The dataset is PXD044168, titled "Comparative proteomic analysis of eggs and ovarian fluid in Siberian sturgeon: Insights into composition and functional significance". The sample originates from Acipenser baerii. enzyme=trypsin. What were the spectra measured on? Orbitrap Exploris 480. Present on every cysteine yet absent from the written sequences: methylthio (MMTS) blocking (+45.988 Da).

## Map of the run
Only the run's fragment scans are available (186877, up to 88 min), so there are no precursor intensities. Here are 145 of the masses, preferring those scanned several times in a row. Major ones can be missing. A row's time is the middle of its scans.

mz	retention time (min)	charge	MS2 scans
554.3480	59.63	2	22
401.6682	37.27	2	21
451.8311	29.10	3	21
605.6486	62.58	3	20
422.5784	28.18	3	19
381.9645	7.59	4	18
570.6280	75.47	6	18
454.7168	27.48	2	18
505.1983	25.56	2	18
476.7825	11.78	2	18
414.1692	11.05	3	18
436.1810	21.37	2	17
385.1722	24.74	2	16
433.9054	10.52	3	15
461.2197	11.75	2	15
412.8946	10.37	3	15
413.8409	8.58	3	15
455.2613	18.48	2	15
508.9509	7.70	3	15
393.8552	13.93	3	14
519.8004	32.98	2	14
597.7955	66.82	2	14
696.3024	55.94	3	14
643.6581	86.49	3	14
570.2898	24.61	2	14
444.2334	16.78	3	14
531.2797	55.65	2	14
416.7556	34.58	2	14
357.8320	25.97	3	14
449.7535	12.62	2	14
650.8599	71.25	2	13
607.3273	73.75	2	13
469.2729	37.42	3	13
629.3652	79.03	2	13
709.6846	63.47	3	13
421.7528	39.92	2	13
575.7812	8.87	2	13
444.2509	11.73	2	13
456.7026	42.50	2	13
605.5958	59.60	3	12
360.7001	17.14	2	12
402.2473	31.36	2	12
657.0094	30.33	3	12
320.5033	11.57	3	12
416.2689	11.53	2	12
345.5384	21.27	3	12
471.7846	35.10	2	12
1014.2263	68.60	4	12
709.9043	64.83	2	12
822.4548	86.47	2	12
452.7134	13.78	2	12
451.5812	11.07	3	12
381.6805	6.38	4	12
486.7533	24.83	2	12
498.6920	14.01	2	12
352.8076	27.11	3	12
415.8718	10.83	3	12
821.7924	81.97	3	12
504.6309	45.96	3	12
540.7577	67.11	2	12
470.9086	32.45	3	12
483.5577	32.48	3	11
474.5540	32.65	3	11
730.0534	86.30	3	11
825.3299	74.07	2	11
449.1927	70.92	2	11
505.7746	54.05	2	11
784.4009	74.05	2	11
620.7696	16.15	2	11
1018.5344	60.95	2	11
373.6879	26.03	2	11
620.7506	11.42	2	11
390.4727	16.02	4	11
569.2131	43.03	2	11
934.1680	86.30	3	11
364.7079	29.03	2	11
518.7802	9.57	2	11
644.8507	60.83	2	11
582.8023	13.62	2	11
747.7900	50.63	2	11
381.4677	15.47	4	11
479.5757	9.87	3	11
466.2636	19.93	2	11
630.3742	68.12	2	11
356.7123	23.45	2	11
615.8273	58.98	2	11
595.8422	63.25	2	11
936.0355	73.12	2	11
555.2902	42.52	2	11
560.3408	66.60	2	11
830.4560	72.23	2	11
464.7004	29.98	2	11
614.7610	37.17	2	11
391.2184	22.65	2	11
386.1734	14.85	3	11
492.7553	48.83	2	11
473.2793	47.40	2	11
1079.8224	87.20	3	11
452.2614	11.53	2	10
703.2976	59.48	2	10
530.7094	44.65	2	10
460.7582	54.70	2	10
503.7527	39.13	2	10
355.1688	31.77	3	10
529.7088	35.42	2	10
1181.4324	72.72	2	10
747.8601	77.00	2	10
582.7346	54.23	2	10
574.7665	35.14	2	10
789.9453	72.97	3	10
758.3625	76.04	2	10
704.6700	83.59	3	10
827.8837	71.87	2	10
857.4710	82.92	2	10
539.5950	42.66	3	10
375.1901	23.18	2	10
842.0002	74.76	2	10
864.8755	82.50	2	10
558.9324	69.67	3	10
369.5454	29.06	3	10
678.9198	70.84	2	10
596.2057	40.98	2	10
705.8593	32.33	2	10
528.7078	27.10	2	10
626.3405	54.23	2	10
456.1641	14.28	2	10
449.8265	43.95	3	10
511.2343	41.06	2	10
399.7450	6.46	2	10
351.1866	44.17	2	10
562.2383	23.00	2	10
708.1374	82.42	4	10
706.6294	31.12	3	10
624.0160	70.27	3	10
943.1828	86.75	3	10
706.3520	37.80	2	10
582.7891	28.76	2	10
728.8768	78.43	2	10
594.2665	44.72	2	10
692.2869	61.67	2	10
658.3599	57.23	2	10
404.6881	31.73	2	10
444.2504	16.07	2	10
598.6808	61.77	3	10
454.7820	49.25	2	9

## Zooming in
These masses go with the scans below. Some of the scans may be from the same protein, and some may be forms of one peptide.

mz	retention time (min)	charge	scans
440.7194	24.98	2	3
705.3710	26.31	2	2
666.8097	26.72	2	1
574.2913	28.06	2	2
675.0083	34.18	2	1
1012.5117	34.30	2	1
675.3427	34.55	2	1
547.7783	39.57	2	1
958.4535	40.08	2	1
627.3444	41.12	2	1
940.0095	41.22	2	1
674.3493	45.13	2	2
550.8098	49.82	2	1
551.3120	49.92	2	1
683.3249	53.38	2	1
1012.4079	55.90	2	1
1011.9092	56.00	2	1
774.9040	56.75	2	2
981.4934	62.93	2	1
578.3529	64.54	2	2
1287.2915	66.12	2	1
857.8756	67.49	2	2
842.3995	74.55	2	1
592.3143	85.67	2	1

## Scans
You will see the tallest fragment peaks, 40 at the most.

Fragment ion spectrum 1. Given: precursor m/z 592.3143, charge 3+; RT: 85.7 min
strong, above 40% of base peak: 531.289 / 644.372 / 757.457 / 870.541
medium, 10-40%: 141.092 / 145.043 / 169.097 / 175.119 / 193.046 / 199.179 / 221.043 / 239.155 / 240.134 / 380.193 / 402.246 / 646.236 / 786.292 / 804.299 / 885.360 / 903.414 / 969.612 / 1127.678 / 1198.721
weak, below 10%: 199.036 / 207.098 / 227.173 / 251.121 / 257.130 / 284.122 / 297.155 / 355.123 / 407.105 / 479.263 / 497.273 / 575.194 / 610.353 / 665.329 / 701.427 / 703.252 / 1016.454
Putative peptide: ACADPAAGTVILLENLR isolated at M+2 (0.90)
Labelled peaks: 644.372: y5, 757.457: y6, 531.289: y4, 870.541: y7, 193.046: a2, 221.043: b2, 786.292: b9-H2O, 402.246: y3, 804.299: b9, 885.360: b10-H2O, 1127.678: y10, 175.119: y1, 646.236: b7, 969.612: y8, 199.179: IL-CO internal, 240.134: PAA internal, 1198.721: y11, 169.097: PA internal, 575.194: b6, 407.105: b4, 703.252: b8, 227.173: IL internal, 284.122: ADP internal, 497.273: PAAGTV internal, 1016.454: b11, 297.155: PAAG internal

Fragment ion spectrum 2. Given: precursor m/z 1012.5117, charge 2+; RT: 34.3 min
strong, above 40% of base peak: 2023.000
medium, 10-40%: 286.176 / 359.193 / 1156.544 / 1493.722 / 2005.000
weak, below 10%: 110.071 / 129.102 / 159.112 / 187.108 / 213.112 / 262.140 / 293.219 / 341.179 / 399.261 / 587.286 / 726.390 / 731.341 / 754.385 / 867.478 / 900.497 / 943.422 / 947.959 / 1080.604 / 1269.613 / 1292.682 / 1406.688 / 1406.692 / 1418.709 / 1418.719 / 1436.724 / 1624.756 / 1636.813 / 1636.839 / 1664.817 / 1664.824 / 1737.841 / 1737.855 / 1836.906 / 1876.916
Putative peptide: SVVLMSHLGRPDGSPMPDK isolated at M+1 (0.99)
Labelled peaks: 2023.000: p, 359.193: y3, 1493.722: y14, 286.176: b3, 1156.544: y11, 1292.682: b12, 1876.916: b18, 1624.756: y15, 1664.824: b16, 1436.724: b14, 1737.841: y16, 731.341: y7, 1836.906: y17, 187.108: b2, 1636.839: a16, 1269.613: y12, 587.286: y5, 1080.604: b10, 399.261: b4, 943.422: y9, 867.478: b8, 1406.688: y13, 754.385: b7, 159.112: a2, 1418.719: b14-H2O, 341.179: y3-H2O, 262.140: y2, 110.071: imm. H, 129.102: y1-H2O

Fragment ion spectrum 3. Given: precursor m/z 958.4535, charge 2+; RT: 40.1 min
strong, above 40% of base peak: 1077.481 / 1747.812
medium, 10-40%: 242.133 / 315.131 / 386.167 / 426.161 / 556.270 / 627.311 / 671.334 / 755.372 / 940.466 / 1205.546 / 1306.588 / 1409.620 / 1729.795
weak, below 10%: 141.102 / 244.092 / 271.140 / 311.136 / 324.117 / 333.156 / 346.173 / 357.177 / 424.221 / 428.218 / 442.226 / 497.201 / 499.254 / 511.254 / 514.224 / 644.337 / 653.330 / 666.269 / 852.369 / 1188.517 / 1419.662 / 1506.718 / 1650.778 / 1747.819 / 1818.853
Putative peptide: PAPGSSLTQPQSVNVECR (0.99)
Labelled peaks: 1077.481: y9, 1747.812: y16, 1306.588: y11, 1205.546: y10, 1729.795: y16-H2O, 666.269: y5, 1506.718: y13, 1419.662: y12, 852.369: y7, 1818.853: y17, 324.117: y2, 1650.778: y15, 1188.517: y10-NH3, 141.102: a2

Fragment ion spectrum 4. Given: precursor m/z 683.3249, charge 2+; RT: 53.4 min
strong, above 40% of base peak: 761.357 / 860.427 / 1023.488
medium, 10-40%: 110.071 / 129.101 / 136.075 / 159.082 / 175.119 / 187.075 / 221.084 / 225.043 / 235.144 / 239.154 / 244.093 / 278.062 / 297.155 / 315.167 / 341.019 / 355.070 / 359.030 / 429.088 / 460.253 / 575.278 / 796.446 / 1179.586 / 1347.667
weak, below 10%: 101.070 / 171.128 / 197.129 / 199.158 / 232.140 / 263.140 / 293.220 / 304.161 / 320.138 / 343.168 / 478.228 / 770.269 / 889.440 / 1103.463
Putative peptide: GEGVYVWDVEGR (0.99)
Labelled peaks: 1023.488: y8, 761.357: y6, 860.427: y7, 136.075: imm. Y, 244.093: b3, 460.253: y4, 575.278: y5, 235.144: VY-CO internal, 175.119: y1, 1179.586: y10, 232.140: y2, 263.140: VY internal

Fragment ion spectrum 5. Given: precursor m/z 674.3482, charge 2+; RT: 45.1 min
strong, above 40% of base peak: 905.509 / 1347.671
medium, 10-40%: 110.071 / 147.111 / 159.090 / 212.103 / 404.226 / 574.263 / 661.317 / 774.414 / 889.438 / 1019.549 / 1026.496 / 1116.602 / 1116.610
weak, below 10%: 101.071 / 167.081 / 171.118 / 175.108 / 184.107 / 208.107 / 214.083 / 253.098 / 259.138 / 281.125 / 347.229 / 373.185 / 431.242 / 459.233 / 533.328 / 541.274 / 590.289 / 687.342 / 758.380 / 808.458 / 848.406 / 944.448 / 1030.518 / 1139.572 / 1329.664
Putative peptide: GSSPNPFQSVSIK (0.99)
Labelled peaks: 905.509: y8, 1116.602: y10, 1019.549: y9, 147.111: y1, 533.328: y5, 808.458: y7, 101.071: imm. Q, 347.229: y3, 214.083: b3-H2O, 373.185: PFQ internal

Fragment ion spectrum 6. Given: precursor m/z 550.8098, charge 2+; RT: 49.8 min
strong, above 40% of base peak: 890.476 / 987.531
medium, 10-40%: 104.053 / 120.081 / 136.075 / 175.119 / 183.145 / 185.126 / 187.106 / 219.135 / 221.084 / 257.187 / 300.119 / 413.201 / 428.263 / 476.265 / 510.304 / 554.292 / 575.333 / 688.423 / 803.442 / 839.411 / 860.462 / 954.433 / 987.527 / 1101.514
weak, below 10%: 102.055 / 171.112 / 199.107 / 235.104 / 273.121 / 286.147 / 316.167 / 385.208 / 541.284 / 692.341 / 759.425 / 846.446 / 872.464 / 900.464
Putative peptide: LPSDIVMAVR (0.99)
Labelled peaks: 890.476: y8, 987.531: y9, 803.442: y7, 575.333: y5, 175.119: y1, 688.423: y6, 476.265: y4, 300.119: PSD internal, 104.053: imm. M, 413.201: b4, 171.112: AV internal, 872.464: y8-H2O, 385.208: a4

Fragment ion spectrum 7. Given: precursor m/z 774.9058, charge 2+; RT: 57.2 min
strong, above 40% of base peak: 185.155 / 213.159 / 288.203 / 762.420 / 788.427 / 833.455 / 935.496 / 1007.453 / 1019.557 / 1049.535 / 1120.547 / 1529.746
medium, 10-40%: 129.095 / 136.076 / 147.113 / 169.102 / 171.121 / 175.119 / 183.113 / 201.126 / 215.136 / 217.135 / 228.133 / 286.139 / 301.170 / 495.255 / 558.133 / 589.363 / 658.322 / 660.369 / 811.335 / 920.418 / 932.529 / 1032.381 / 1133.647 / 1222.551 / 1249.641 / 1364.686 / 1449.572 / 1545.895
Putative peptide: LGESINFQASVDLR (0.99)
Labelled peaks: 1049.535: y9, 935.496: y8, 288.203: y2, 788.427: y7, 175.119: y1, 660.369: y6, 1249.641: y11

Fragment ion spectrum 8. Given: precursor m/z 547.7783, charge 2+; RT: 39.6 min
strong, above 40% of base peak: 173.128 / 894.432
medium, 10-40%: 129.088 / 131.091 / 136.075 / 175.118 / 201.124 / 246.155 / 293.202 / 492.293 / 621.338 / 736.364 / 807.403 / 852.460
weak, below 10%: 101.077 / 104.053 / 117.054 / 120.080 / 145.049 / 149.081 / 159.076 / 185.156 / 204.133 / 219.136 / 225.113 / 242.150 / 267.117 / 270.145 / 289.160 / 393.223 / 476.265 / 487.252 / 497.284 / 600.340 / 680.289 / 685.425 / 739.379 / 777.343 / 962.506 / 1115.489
Putative peptide: SLSADEVFAR (0.99)
Labelled peaks: 894.432: y8, 173.128: a2, 736.364: y6, 621.338: y5, 807.403: y7, 201.124: b2, 246.155: y2, 492.293: y4, 175.118: y1, 393.223: y3, 120.080: imm. F, 270.145: b3-H2O, 159.076: SA internal

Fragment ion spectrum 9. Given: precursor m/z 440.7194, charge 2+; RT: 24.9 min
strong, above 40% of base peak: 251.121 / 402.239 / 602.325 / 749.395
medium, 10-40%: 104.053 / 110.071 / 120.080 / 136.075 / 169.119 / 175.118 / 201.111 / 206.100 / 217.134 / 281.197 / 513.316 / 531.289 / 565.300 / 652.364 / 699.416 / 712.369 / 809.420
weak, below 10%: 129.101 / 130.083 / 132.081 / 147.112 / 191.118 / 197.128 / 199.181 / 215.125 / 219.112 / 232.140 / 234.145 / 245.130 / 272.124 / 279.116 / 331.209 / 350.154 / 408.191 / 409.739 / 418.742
Putative peptide: MFAEAVGR (0.99)
Labelled peaks: 602.325: y6, 251.121: a2, 749.395: y7, 104.053: imm. M, 120.080: imm. F, 531.289: y5, 175.118: y1, 279.116: b2, 272.124: AEA internal, 191.118: FA-CO internal, 331.209: y3, 219.112: FA internal, 350.154: b3, 232.140: y2

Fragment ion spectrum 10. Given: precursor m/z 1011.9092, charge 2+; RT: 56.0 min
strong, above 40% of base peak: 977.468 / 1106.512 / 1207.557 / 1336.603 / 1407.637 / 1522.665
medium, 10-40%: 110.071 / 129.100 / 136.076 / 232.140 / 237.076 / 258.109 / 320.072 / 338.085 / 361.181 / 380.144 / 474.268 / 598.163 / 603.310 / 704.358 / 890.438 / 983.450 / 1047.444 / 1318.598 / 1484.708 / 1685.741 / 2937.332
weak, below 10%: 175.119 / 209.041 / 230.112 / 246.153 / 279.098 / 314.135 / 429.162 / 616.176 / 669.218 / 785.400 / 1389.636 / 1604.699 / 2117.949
Putative peptide: SCTYDAETQ[Deamidated]SWTELEGR (0.99)
Labelled peaks: 1207.557: y10, 1336.603: y11, 977.468: y8, 1407.637: y12, 1522.665: y13, 1106.512: y9, 704.358: y6, 890.438: y7, 232.140: y2, 136.076: imm. Y, 338.085: b3, 603.310: y5, 361.181: y3, 380.144: TYD internal, 1318.598: y11-H2O, 474.268: y4, 1685.741: y14, 320.072: b3-H2O, 598.163: b5-H2O, 1389.636: y12-H2O, 209.041: a2, 175.119: y1, 616.176: b5, 279.098: YD internal

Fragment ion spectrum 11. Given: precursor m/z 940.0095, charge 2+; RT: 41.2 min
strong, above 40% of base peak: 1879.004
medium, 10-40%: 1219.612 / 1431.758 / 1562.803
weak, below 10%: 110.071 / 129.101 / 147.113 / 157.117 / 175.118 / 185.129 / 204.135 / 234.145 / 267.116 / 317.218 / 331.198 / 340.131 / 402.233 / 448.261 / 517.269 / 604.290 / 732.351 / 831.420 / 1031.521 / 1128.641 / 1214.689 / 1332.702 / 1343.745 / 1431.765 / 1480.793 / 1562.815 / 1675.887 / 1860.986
Putative peptide: LAVDHESVRPDIVMLGK (0.99)
Labelled peaks: 1879.004: p, 1562.803: b14, 1431.758: b13, 1219.612: b11, 1480.793: y13, 1675.887: b15, 204.135: y2, 1214.689: y11, 1343.745: y12, 317.218: y3, 448.261: y4, 110.071: imm. H, 129.101: y1-H2O, 1332.702: b12, 185.129: b2, 147.113: y1

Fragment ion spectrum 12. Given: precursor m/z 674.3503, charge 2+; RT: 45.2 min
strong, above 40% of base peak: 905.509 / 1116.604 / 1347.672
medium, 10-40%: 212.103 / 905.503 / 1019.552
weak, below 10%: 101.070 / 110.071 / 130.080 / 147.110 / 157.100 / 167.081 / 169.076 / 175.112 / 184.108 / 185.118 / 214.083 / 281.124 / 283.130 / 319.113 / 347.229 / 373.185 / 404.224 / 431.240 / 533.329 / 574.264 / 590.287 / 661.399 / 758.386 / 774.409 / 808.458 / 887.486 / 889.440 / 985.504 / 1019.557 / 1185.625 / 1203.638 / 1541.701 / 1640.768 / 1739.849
The same precursor as scan 5 and at about the same time. The peaks in common include that scan's y3, y5, y7, y8, y9 and y10.
Putative peptide: GSSPNPFQSVSIK (0.99)
Labelled peaks: 905.509: y8, 1116.604: y10, 212.103: PN internal, 1019.552: y9, 533.329: y5, 808.458: y7, 184.108: PN-CO internal, 214.083: b3-H2O, 1203.638: y11, 347.229: y3, 1185.625: y11-H2O, 373.185: PFQ internal, 101.070: imm. Q

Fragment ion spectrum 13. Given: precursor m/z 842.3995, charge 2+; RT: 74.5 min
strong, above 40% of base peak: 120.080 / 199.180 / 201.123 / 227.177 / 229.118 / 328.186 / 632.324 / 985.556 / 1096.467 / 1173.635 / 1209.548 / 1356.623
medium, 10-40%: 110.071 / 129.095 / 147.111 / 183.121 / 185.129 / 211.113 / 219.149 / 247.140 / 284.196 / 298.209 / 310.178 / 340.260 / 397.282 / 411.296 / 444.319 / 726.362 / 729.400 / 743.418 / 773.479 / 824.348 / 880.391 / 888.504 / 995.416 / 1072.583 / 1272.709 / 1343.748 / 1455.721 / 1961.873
Putative peptide: EVVFLTDCVGAEVEK (0.99)
Labelled peaks: 1096.467: y10, 229.118: b2, 201.123: a2, 1209.548: y11, 120.080: imm. F, 1356.623: y12, 632.324: y6, 328.186: b3, 995.416: y9, 880.391: y8, 147.111: y1, 310.178: b3-H2O

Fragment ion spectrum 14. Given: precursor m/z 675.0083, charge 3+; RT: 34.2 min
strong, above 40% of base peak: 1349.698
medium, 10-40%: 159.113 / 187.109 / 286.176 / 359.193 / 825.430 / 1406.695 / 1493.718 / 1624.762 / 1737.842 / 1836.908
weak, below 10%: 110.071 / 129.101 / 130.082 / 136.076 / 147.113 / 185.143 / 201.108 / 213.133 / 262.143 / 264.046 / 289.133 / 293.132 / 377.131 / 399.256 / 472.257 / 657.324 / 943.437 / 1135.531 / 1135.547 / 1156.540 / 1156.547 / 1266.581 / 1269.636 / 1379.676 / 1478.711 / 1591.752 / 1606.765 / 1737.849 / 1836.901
Putative peptide: SVVLMSHLGRPDGSPMPDK (0.99)
Labelled peaks: 1349.698: b13, 1624.762: y15, 159.113: a2, 1836.908: y17, 1737.842: y16, 1493.718: y14, 359.193: y3, 187.109: b2, 286.176: b3, 1406.695: y13, 147.113: y1, 129.101: y1-H2O, 1606.765: y15-H2O, 110.071: imm. H, 262.143: y2, 1269.636: y12, 1156.540: y11, 399.256: b4

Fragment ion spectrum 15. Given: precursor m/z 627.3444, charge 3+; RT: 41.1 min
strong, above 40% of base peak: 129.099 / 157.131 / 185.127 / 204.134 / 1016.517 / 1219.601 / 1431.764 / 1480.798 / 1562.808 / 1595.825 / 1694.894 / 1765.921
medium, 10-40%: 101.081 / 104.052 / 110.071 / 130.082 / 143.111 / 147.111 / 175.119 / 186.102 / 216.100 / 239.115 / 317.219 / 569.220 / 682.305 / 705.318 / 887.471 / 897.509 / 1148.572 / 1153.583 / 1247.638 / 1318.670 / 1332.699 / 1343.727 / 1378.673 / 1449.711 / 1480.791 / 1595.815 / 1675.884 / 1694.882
Putative peptide: LAVDHESVRPDIVMLGK isolated at M+1 (0.99)
Labelled peaks: 1765.921: y16, 1431.764: b13, 1595.825: y14, 204.134: y2, 185.127: b2, 1219.601: b11, 157.131: a2, 1694.894: y15, 1562.808: b14, 147.111: y1, 1332.699: b12, 1480.791: y13, 110.071: imm. H, 317.219: y3, 1343.727: y12, 1675.884: b15, 104.052: imm. M

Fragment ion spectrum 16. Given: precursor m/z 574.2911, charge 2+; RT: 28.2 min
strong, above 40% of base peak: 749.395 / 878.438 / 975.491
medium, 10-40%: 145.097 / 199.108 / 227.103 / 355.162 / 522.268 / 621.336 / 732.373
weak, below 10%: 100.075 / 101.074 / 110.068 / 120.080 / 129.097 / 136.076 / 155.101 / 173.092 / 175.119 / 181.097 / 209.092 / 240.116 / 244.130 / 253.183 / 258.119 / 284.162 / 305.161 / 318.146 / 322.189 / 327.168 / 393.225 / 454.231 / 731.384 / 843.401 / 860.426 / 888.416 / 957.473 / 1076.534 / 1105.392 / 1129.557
Putative peptide: ATPEQVEAFR (0.99)
Labelled peaks: 975.491: y8, 749.395: y6, 878.438: y7, 621.336: y5, 227.103: PE internal, 199.108: TP internal, 522.268: y4, 355.162: PEQ internal, 145.097: a2, 732.373: y6-NH3, 393.225: y3, 173.092: b2, 957.473: y8-H2O, 175.119: y1, 860.426: y7-H2O, 731.384: y6-H2O, 322.189: y2, 454.231: PEQV internal, 181.097: TP-H2O internal, 1076.534: y9, 209.092: PE-H2O internal, 120.080: imm. F, 305.161: y2-NH3

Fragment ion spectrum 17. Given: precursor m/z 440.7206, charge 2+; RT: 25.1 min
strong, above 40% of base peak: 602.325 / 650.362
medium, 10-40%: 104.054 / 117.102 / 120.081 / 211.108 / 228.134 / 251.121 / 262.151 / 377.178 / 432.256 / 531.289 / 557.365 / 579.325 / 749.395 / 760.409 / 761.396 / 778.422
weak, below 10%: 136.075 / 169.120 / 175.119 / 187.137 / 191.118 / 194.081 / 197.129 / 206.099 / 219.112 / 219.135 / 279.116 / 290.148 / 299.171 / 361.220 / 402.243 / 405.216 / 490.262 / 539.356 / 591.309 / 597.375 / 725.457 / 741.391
The same precursor as scan 9 and at about the same time. Shared peaks include scan 9's b2, y1, y5, y6 and y7.
Putative peptide: MFAEAVGR (0.99)
Labelled peaks: 602.325: y6, 251.121: a2, 749.395: y7, 104.054: imm. M, 120.081: imm. F, 531.289: y5, 402.243: y4, 175.119: y1, 279.116: b2
Likely interfering peptide: VQAFAVSR/2 at m/z 439.25, with 228.134: b2, 262.151: y2, 299.171: b3, 361.220: y3, 432.256: y4, 579.325: y5, 650.362: y6, 778.422: y7

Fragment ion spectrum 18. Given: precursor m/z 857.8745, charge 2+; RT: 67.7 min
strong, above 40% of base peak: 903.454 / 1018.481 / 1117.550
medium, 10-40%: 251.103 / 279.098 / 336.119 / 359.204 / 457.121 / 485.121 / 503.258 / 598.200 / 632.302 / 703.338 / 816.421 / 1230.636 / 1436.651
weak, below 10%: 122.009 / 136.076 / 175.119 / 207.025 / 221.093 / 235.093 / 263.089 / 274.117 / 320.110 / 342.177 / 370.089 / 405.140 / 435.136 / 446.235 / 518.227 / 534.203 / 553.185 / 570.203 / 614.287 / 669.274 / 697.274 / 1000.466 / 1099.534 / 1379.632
Putative peptide: DYGCLVDSLAEGSPSR (0.99)
Labelled peaks: 1018.481: y10, 1117.550: y11, 903.454: y9, 703.338: y7, 336.119: b3, 251.103: a2, 1230.636: y12, 503.258: y5, 279.098: b2, 632.302: y6, 485.121: b4, 1436.651: y14, 816.421: y8, 598.200: b5, 359.204: y3, 457.121: a4, 1379.632: y13, 1000.466: y10-H2O, 320.110: GCL internal, 570.203: a5, 446.235: y4, 370.089: YGC internal, 136.076: imm. Y, 342.177: y3-NH3, 1099.534: y11-H2O, 697.274: b6, 175.119: y1, 263.089: CL internal, 235.093: CL-CO internal, 221.093: YG internal, 669.274: a6, 207.025: GC internal, 614.287: y6-H2O

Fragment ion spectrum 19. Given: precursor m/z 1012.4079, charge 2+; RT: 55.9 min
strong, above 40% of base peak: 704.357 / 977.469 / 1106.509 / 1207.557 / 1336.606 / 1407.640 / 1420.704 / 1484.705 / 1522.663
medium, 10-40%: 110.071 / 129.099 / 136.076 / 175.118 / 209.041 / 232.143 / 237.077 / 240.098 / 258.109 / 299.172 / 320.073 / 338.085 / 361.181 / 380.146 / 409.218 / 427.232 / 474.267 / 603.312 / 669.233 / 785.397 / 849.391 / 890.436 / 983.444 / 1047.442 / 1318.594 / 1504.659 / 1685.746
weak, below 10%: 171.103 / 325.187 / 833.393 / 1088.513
Putative peptide: SCTYDAETQ[Deamidated]SWTELEGR isolated at M+1 (0.90)
Labelled peaks: 1207.557: y10, 1336.606: y11, 977.469: y8, 1407.640: y12, 1522.663: y13, 1106.509: y9, 704.357: y6, 232.143: y2, 890.436: y7, 474.267: y4, 380.146: TYD internal, 338.085: b3, 361.181: y3, 136.076: imm. Y, 603.312: y5, 320.073: b3-H2O, 1318.594: y11-H2O, 175.118: y1, 1685.746: y14, 1504.659: y13-H2O, 209.041: a2, 1088.513: y9-H2O

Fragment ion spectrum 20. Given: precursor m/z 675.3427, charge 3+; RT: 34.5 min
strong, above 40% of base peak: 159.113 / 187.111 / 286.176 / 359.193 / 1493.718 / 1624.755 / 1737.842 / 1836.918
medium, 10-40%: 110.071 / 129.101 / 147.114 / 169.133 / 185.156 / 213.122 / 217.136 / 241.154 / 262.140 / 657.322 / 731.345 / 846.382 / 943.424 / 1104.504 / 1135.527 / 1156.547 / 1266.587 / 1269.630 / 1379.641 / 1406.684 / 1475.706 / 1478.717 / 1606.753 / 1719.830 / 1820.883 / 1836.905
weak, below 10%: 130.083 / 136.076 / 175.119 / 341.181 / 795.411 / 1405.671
Putative peptide: SVVLMSHLGRPDGSPMPDK isolated at M+1 (0.99)
Labelled peaks: 1737.842: y16, 1624.755: y15, 159.113: a2, 187.111: b2, 1493.718: y14, 359.193: y3, 286.176: b3, 147.114: y1, 1406.684: y13, 1156.547: y11, 846.382: y8, 129.101: y1-H2O, 1269.630: y12, 1836.905: y17, 731.345: y7, 1606.753: y15-H2O, 1475.706: y14-H2O, 1719.830: y16-H2O, 943.424: y9, 110.071: imm. H, 262.140: y2, 341.181: y3-H2O

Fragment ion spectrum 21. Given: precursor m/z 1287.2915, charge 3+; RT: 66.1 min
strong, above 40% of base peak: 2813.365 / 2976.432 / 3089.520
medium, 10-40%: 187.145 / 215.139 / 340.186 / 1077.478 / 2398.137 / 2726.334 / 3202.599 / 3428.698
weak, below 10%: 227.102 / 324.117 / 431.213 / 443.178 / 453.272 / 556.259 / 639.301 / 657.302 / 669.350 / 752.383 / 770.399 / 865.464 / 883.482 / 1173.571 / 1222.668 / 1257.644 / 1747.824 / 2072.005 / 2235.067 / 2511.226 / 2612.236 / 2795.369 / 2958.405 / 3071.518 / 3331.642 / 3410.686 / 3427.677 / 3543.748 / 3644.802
Putative peptide: TITDPELIYSNTIYYRPAPGSSLTQPQSVNVECR isolated at M+1 (0.98)
Labelled peaks: 2976.432: y26, 3089.520: y27, 2813.365: y25, 3428.698: y30, 187.145: a2, 3202.599: y28, 2398.137: y21, 2726.334: y24, 1077.478: y9, 215.139: b2, 340.186: PEL internal, 2612.236: y23, 227.102: PE internal, 2958.405: y26-H2O, 2235.067: y20, 2072.005: y19, 752.383: b7-H2O, 770.399: b7, 2511.226: y22, 3644.802: y32, 3331.642: y29, 2795.369: y25-H2O, 3543.748: y31, 431.213: b4, 3071.518: y27-H2O, 453.272: PELI internal, 883.482: b8, 657.302: b6, 865.464: b8-H2O, 3410.686: y30-H2O, 324.117: y2, 639.301: b6-H2O, 443.178: TDPE internal, 1747.824: y16

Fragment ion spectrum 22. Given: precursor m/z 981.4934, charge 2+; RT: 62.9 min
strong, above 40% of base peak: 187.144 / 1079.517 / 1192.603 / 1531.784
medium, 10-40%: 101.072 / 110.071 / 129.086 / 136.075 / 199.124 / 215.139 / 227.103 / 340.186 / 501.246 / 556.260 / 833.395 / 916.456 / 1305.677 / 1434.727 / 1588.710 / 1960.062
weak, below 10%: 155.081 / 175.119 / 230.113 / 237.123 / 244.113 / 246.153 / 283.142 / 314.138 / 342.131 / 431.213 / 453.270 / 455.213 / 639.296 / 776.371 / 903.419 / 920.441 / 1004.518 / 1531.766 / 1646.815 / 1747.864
Putative peptide: TITDPELIYSNTIYYR (0.99)
Labelled peaks: 1079.517: y8, 1531.784: y12, 1192.603: y9, 187.144: a2, 916.456: y7, 1305.677: y10, 340.186: PEL internal, 215.139: b2, 227.103: PE internal, 1434.727: y11, 501.246: y3, 136.075: imm. Y, 1646.815: y13, 1747.864: y14, 175.119: y1, 639.296: b6-H2O, 431.213: b4, 342.131: DPE internal, 453.270: PELI internal, 314.138: TDP internal, 455.213: DPEL internal

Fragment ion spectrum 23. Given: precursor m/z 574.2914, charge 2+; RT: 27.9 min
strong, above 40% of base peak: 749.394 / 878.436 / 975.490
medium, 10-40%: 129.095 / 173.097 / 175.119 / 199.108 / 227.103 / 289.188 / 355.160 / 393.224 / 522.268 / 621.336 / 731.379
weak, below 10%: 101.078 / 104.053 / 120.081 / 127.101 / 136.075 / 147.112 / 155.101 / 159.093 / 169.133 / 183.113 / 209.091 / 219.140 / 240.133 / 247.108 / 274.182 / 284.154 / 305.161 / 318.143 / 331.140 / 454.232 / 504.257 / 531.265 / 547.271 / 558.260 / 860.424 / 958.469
Same precursor as scan 16 and at about the same time. Shared peaks include scan 16's y1, y3, y4, y5, y6, y7 and y8.
Putative peptide: ATPEQVEAFR (0.99)
Labelled peaks: 975.490: y8, 749.394: y6, 878.436: y7, 621.336: y5, 227.103: PE internal, 199.108: TP internal, 522.268: y4, 355.160: PEQ internal, 175.119: y1, 393.224: y3, 731.379: y6-H2O, 958.469: y8-NH3, 860.424: y7-H2O, 120.081: imm. F, 454.232: PEQV internal, 305.161: y2-NH3, 209.091: PE-H2O internal, 504.257: y4-H2O

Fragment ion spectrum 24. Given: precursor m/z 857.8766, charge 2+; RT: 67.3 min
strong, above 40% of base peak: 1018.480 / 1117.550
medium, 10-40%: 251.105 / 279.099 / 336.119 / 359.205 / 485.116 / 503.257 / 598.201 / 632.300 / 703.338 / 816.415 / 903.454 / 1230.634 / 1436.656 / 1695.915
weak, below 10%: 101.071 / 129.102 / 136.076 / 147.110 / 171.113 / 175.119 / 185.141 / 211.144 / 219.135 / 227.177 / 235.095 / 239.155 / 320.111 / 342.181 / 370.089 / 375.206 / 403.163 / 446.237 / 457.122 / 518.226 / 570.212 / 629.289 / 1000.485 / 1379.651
Same precursor as scan 18 and at about the same time. The peaks in common include that scan's y6, y7, y8, y9, y10, y11, y12 and y14.
Putative peptide: DYGCLVDSLAEGSPSR (0.99)
Labelled peaks: 1018.480: y10, 1117.550: y11, 903.454: y9, 703.338: y7, 336.119: b3, 251.105: a2, 1230.634: y12, 503.257: y5, 279.099: b2, 1436.656: y14, 485.116: b4, 632.300: y6, 816.415: y8, 359.205: y3, 598.201: b5, 457.122: a4, 136.076: imm. Y, 320.111: GCL internal, 175.119: y1, 446.237: y4, 342.181: y3-NH3, 370.089: YGC internal

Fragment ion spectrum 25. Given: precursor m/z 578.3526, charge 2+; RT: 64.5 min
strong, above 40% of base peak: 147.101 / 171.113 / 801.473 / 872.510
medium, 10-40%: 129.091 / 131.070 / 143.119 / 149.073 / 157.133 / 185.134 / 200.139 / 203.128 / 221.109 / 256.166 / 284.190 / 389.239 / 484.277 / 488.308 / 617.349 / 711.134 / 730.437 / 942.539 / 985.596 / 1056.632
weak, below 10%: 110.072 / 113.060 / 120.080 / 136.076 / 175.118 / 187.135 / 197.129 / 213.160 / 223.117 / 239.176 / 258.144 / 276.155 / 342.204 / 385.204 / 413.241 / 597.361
Putative peptide: VAIAALEVLEK (0.99)
Labelled peaks: 872.510: y8, 801.473: y7, 171.113: b2, 143.119: a2, 985.596: y9, 730.437: y6, 617.349: y5, 389.239: y3, 256.166: AIA internal, 488.308: y4, 1056.632: y10, 276.155: y2, 413.241: ALEV internal, 342.204: LEV internal, 258.144: y2-H2O, 213.160: VL internal

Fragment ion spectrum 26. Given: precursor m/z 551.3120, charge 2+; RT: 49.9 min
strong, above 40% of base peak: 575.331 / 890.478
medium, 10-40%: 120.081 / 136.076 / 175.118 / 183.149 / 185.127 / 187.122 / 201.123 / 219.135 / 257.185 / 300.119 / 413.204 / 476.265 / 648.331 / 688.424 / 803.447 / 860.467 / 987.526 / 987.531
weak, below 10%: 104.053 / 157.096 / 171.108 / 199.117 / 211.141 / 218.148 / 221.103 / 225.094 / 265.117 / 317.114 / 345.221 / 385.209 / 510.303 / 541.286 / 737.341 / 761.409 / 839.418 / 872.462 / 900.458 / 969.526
Putative peptide: LPSDIVMAVR isolated at M+1 (0.99)
Labelled peaks: 890.478: y8, 575.331: y5, 987.531: y9, 803.447: y7, 688.424: y6, 476.265: y4, 175.118: y1, 300.119: PSD internal, 413.204: b4, 183.149: a2, 104.053: imm. M, 385.209: a4, 872.462: y8-H2O, 211.141: b2, 345.221: y3, 969.526: y9-H2O

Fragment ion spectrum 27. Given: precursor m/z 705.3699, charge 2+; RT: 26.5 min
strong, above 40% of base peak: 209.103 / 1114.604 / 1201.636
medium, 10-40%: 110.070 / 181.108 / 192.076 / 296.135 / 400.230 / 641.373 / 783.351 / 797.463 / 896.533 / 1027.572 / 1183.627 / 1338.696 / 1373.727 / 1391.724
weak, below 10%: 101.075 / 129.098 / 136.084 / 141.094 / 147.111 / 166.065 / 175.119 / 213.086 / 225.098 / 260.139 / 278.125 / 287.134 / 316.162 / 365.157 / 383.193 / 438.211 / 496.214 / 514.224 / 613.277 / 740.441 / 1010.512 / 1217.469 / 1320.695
Putative peptide: AHSSMVGVQLPQR (0.99)
Labelled peaks: 1201.636: y11, 209.103: b2, 1114.604: y10, 797.463: y7, 896.533: y8, 110.070: imm. H, 181.108: a2, 1027.572: y9, 296.135: b3, 1338.696: y12, 400.230: y3, 1183.627: y11-H2O, 641.373: y5, 1320.695: y12-H2O, 278.125: b3-H2O, 613.277: b6, 365.157: b4-H2O, 175.119: y1, 740.441: y6, 225.098: HS internal, 1010.512: b10

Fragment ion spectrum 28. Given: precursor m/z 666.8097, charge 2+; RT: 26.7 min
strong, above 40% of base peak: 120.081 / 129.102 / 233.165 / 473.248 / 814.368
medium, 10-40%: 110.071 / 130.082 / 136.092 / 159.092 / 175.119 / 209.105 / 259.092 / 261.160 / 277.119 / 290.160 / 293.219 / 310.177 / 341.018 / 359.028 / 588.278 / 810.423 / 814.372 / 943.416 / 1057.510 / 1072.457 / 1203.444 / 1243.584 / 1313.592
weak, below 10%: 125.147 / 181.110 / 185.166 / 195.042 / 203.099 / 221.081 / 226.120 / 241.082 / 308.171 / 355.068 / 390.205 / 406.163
Putative peptide: LFEEPEDPSNR (0.85)
Labelled peaks: 814.368: y7, 473.248: y4, 120.081: imm. F, 233.165: a2, 1072.457: y9, 943.416: y8, 261.160: b2, 175.119: y1, 277.119: FE internal, 588.278: y5, 259.092: EE internal, 390.205: b3, 406.163: FEE internal, 241.082: EE-H2O internal

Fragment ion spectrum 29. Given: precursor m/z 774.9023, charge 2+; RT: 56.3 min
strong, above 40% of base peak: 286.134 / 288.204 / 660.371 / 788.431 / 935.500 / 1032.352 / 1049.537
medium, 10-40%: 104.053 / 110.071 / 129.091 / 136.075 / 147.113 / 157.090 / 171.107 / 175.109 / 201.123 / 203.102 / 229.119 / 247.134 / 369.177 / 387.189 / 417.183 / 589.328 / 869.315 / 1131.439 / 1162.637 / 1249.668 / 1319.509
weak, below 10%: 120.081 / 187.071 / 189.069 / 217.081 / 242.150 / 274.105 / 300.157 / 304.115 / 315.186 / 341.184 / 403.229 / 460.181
The same precursor as scan 7. Shared peaks include that scan's y2, y6, y7, y8, y9 and y11.
Putative peptide: LGESINFQASVDLR (0.99)
Labelled peaks: 1049.537: y9, 660.371: y6, 935.500: y8, 788.431: y7, 288.204: y2, 201.123: SI internal, 1162.637: y10, 1249.668: y11, 229.119: DL internal, 387.189: b4, 369.177: b4-H2O, 589.328: y5, 120.081: imm. F, 300.157: b3, 274.105: GES internal, 217.081: ES internal, 187.071: GE internal, 403.229: y3

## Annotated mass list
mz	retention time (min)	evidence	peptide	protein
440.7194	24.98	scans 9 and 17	MFAEAVGR	Phosphoglycerate kinase (A0AAD8D662)
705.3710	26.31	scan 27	AHSSMVGVQLPQR	Phosphoglycerate kinase (A0AAD8D662)
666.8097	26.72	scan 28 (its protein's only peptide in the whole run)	LFEEPEDPSNR	Serine/threonine-protein phosphatase 2A 55 kDa regulatory subunit B (A0A444UCR0) (rests on one peptide)
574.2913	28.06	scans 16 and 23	ATPEQVEAFR	Phosphoglycerate kinase (A0AAD8D662)
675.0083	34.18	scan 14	SVVLMSHLGRPDGSPMPDK	Phosphoglycerate kinase (A0AAD8D662)
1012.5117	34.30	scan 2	SVVLMSHLGRPDGSPMPDK isolated at M+1	Phosphoglycerate kinase (A0AAD8D662)
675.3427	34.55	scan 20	SVVLMSHLGRPDGSPMPDK isolated at M+1	Phosphoglycerate kinase (A0AAD8D662)
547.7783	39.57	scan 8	SLSADEVFAR	a variant or close relative of Ornithine aminotransferase, mitochondrial (A0A444U735)
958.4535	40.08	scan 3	PAPGSSLTQPQSVNVECR	Zona pellucida sperm-binding protein 3 (A0AAD8FTQ6)
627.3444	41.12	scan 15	LAVDHESVRPDIVMLGK isolated at M+1	Ornithine aminotransferase, mitochondrial (A0A444U735)
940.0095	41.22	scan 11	LAVDHESVRPDIVMLGK	Ornithine aminotransferase, mitochondrial (A0A444U735)
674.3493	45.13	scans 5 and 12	GSSPNPFQSVSIK	Zona pellucida sperm-binding protein 3 (A0AAD8FTQ6)
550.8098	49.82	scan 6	LPSDIVMAVR	Ornithine aminotransferase, mitochondrial (A0A444U735)
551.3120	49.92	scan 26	LPSDIVMAVR isolated at M+1	Ornithine aminotransferase, mitochondrial (A0A444U735)
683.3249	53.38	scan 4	GEGVYVWDVEGR	Ornithine aminotransferase, mitochondrial (A0A444U735)
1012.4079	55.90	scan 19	SCTYDAETQ[Deamidated]SWTELEGR isolated at M+1	Zona pellucida sperm-binding protein 3 (A0AAD8FTQ6)
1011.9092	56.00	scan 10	SCTYDAETQ[Deamidated]SWTELEGR	Zona pellucida sperm-binding protein 3 (A0AAD8FTQ6)
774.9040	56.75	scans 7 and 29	LGESINFQASVDLR	Zona pellucida sperm-binding protein 3 (A0AAD8FTQ6)
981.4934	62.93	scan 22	TITDPELIYSNTIYYR	Zona pellucida sperm-binding protein 3 (A0AAD8FTQ6)
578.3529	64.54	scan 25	VAIAALEVLEK	Ornithine aminotransferase, mitochondrial (A0A444U735)
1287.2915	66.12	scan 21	TITDPELIYSNTIYYRPAPGSSLTQPQSVNVECR isolated at M+1	Zona pellucida sperm-binding protein 3 (A0AAD8FTQ6)
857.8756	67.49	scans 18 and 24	DYGCLVDSLAEGSPSR	Zona pellucida sperm-binding protein 3 (A0AAD8FTQ6)
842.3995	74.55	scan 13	EVVFLTDCVGAEVEK	Phosphoglycerate kinase (A0AAD8D662)
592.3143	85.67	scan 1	ACADPAAGTVILLENLR isolated at M+2	Phosphoglycerate kinase (A0AAD8D662)

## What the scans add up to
- Scans 1, 2, 9, 13, 14, 16, 17, 20, 23 and 27: 6 peptides of Phosphoglycerate kinase (AOXY_G16654, A0AAD8D662, Acipenser oxyrinchus). These scans cover residues 57-75, 92-123, 142-151, 172-184 and 323-330 of its 417 residues.
- Scans 3, 5, 7, 10, 12, 18, 19, 21, 22, 24 and 29: 7 peptides of Zona pellucida sperm-binding protein 3 (AOXY_G29613, A0AAD8FTQ6, Acipenser oxyrinchus). These scans cover residues 125-137, 196-229, 280-293, 324-339 and 387-403 of its 523 residues.
- Scans 4, 6, 8, 11, 15, 25 and 26: 5 peptides of Ornithine aminotransferase, mitochondrial (EOD39_1845, A0A444U735, Acipenser ruthenus) or of its close relatives.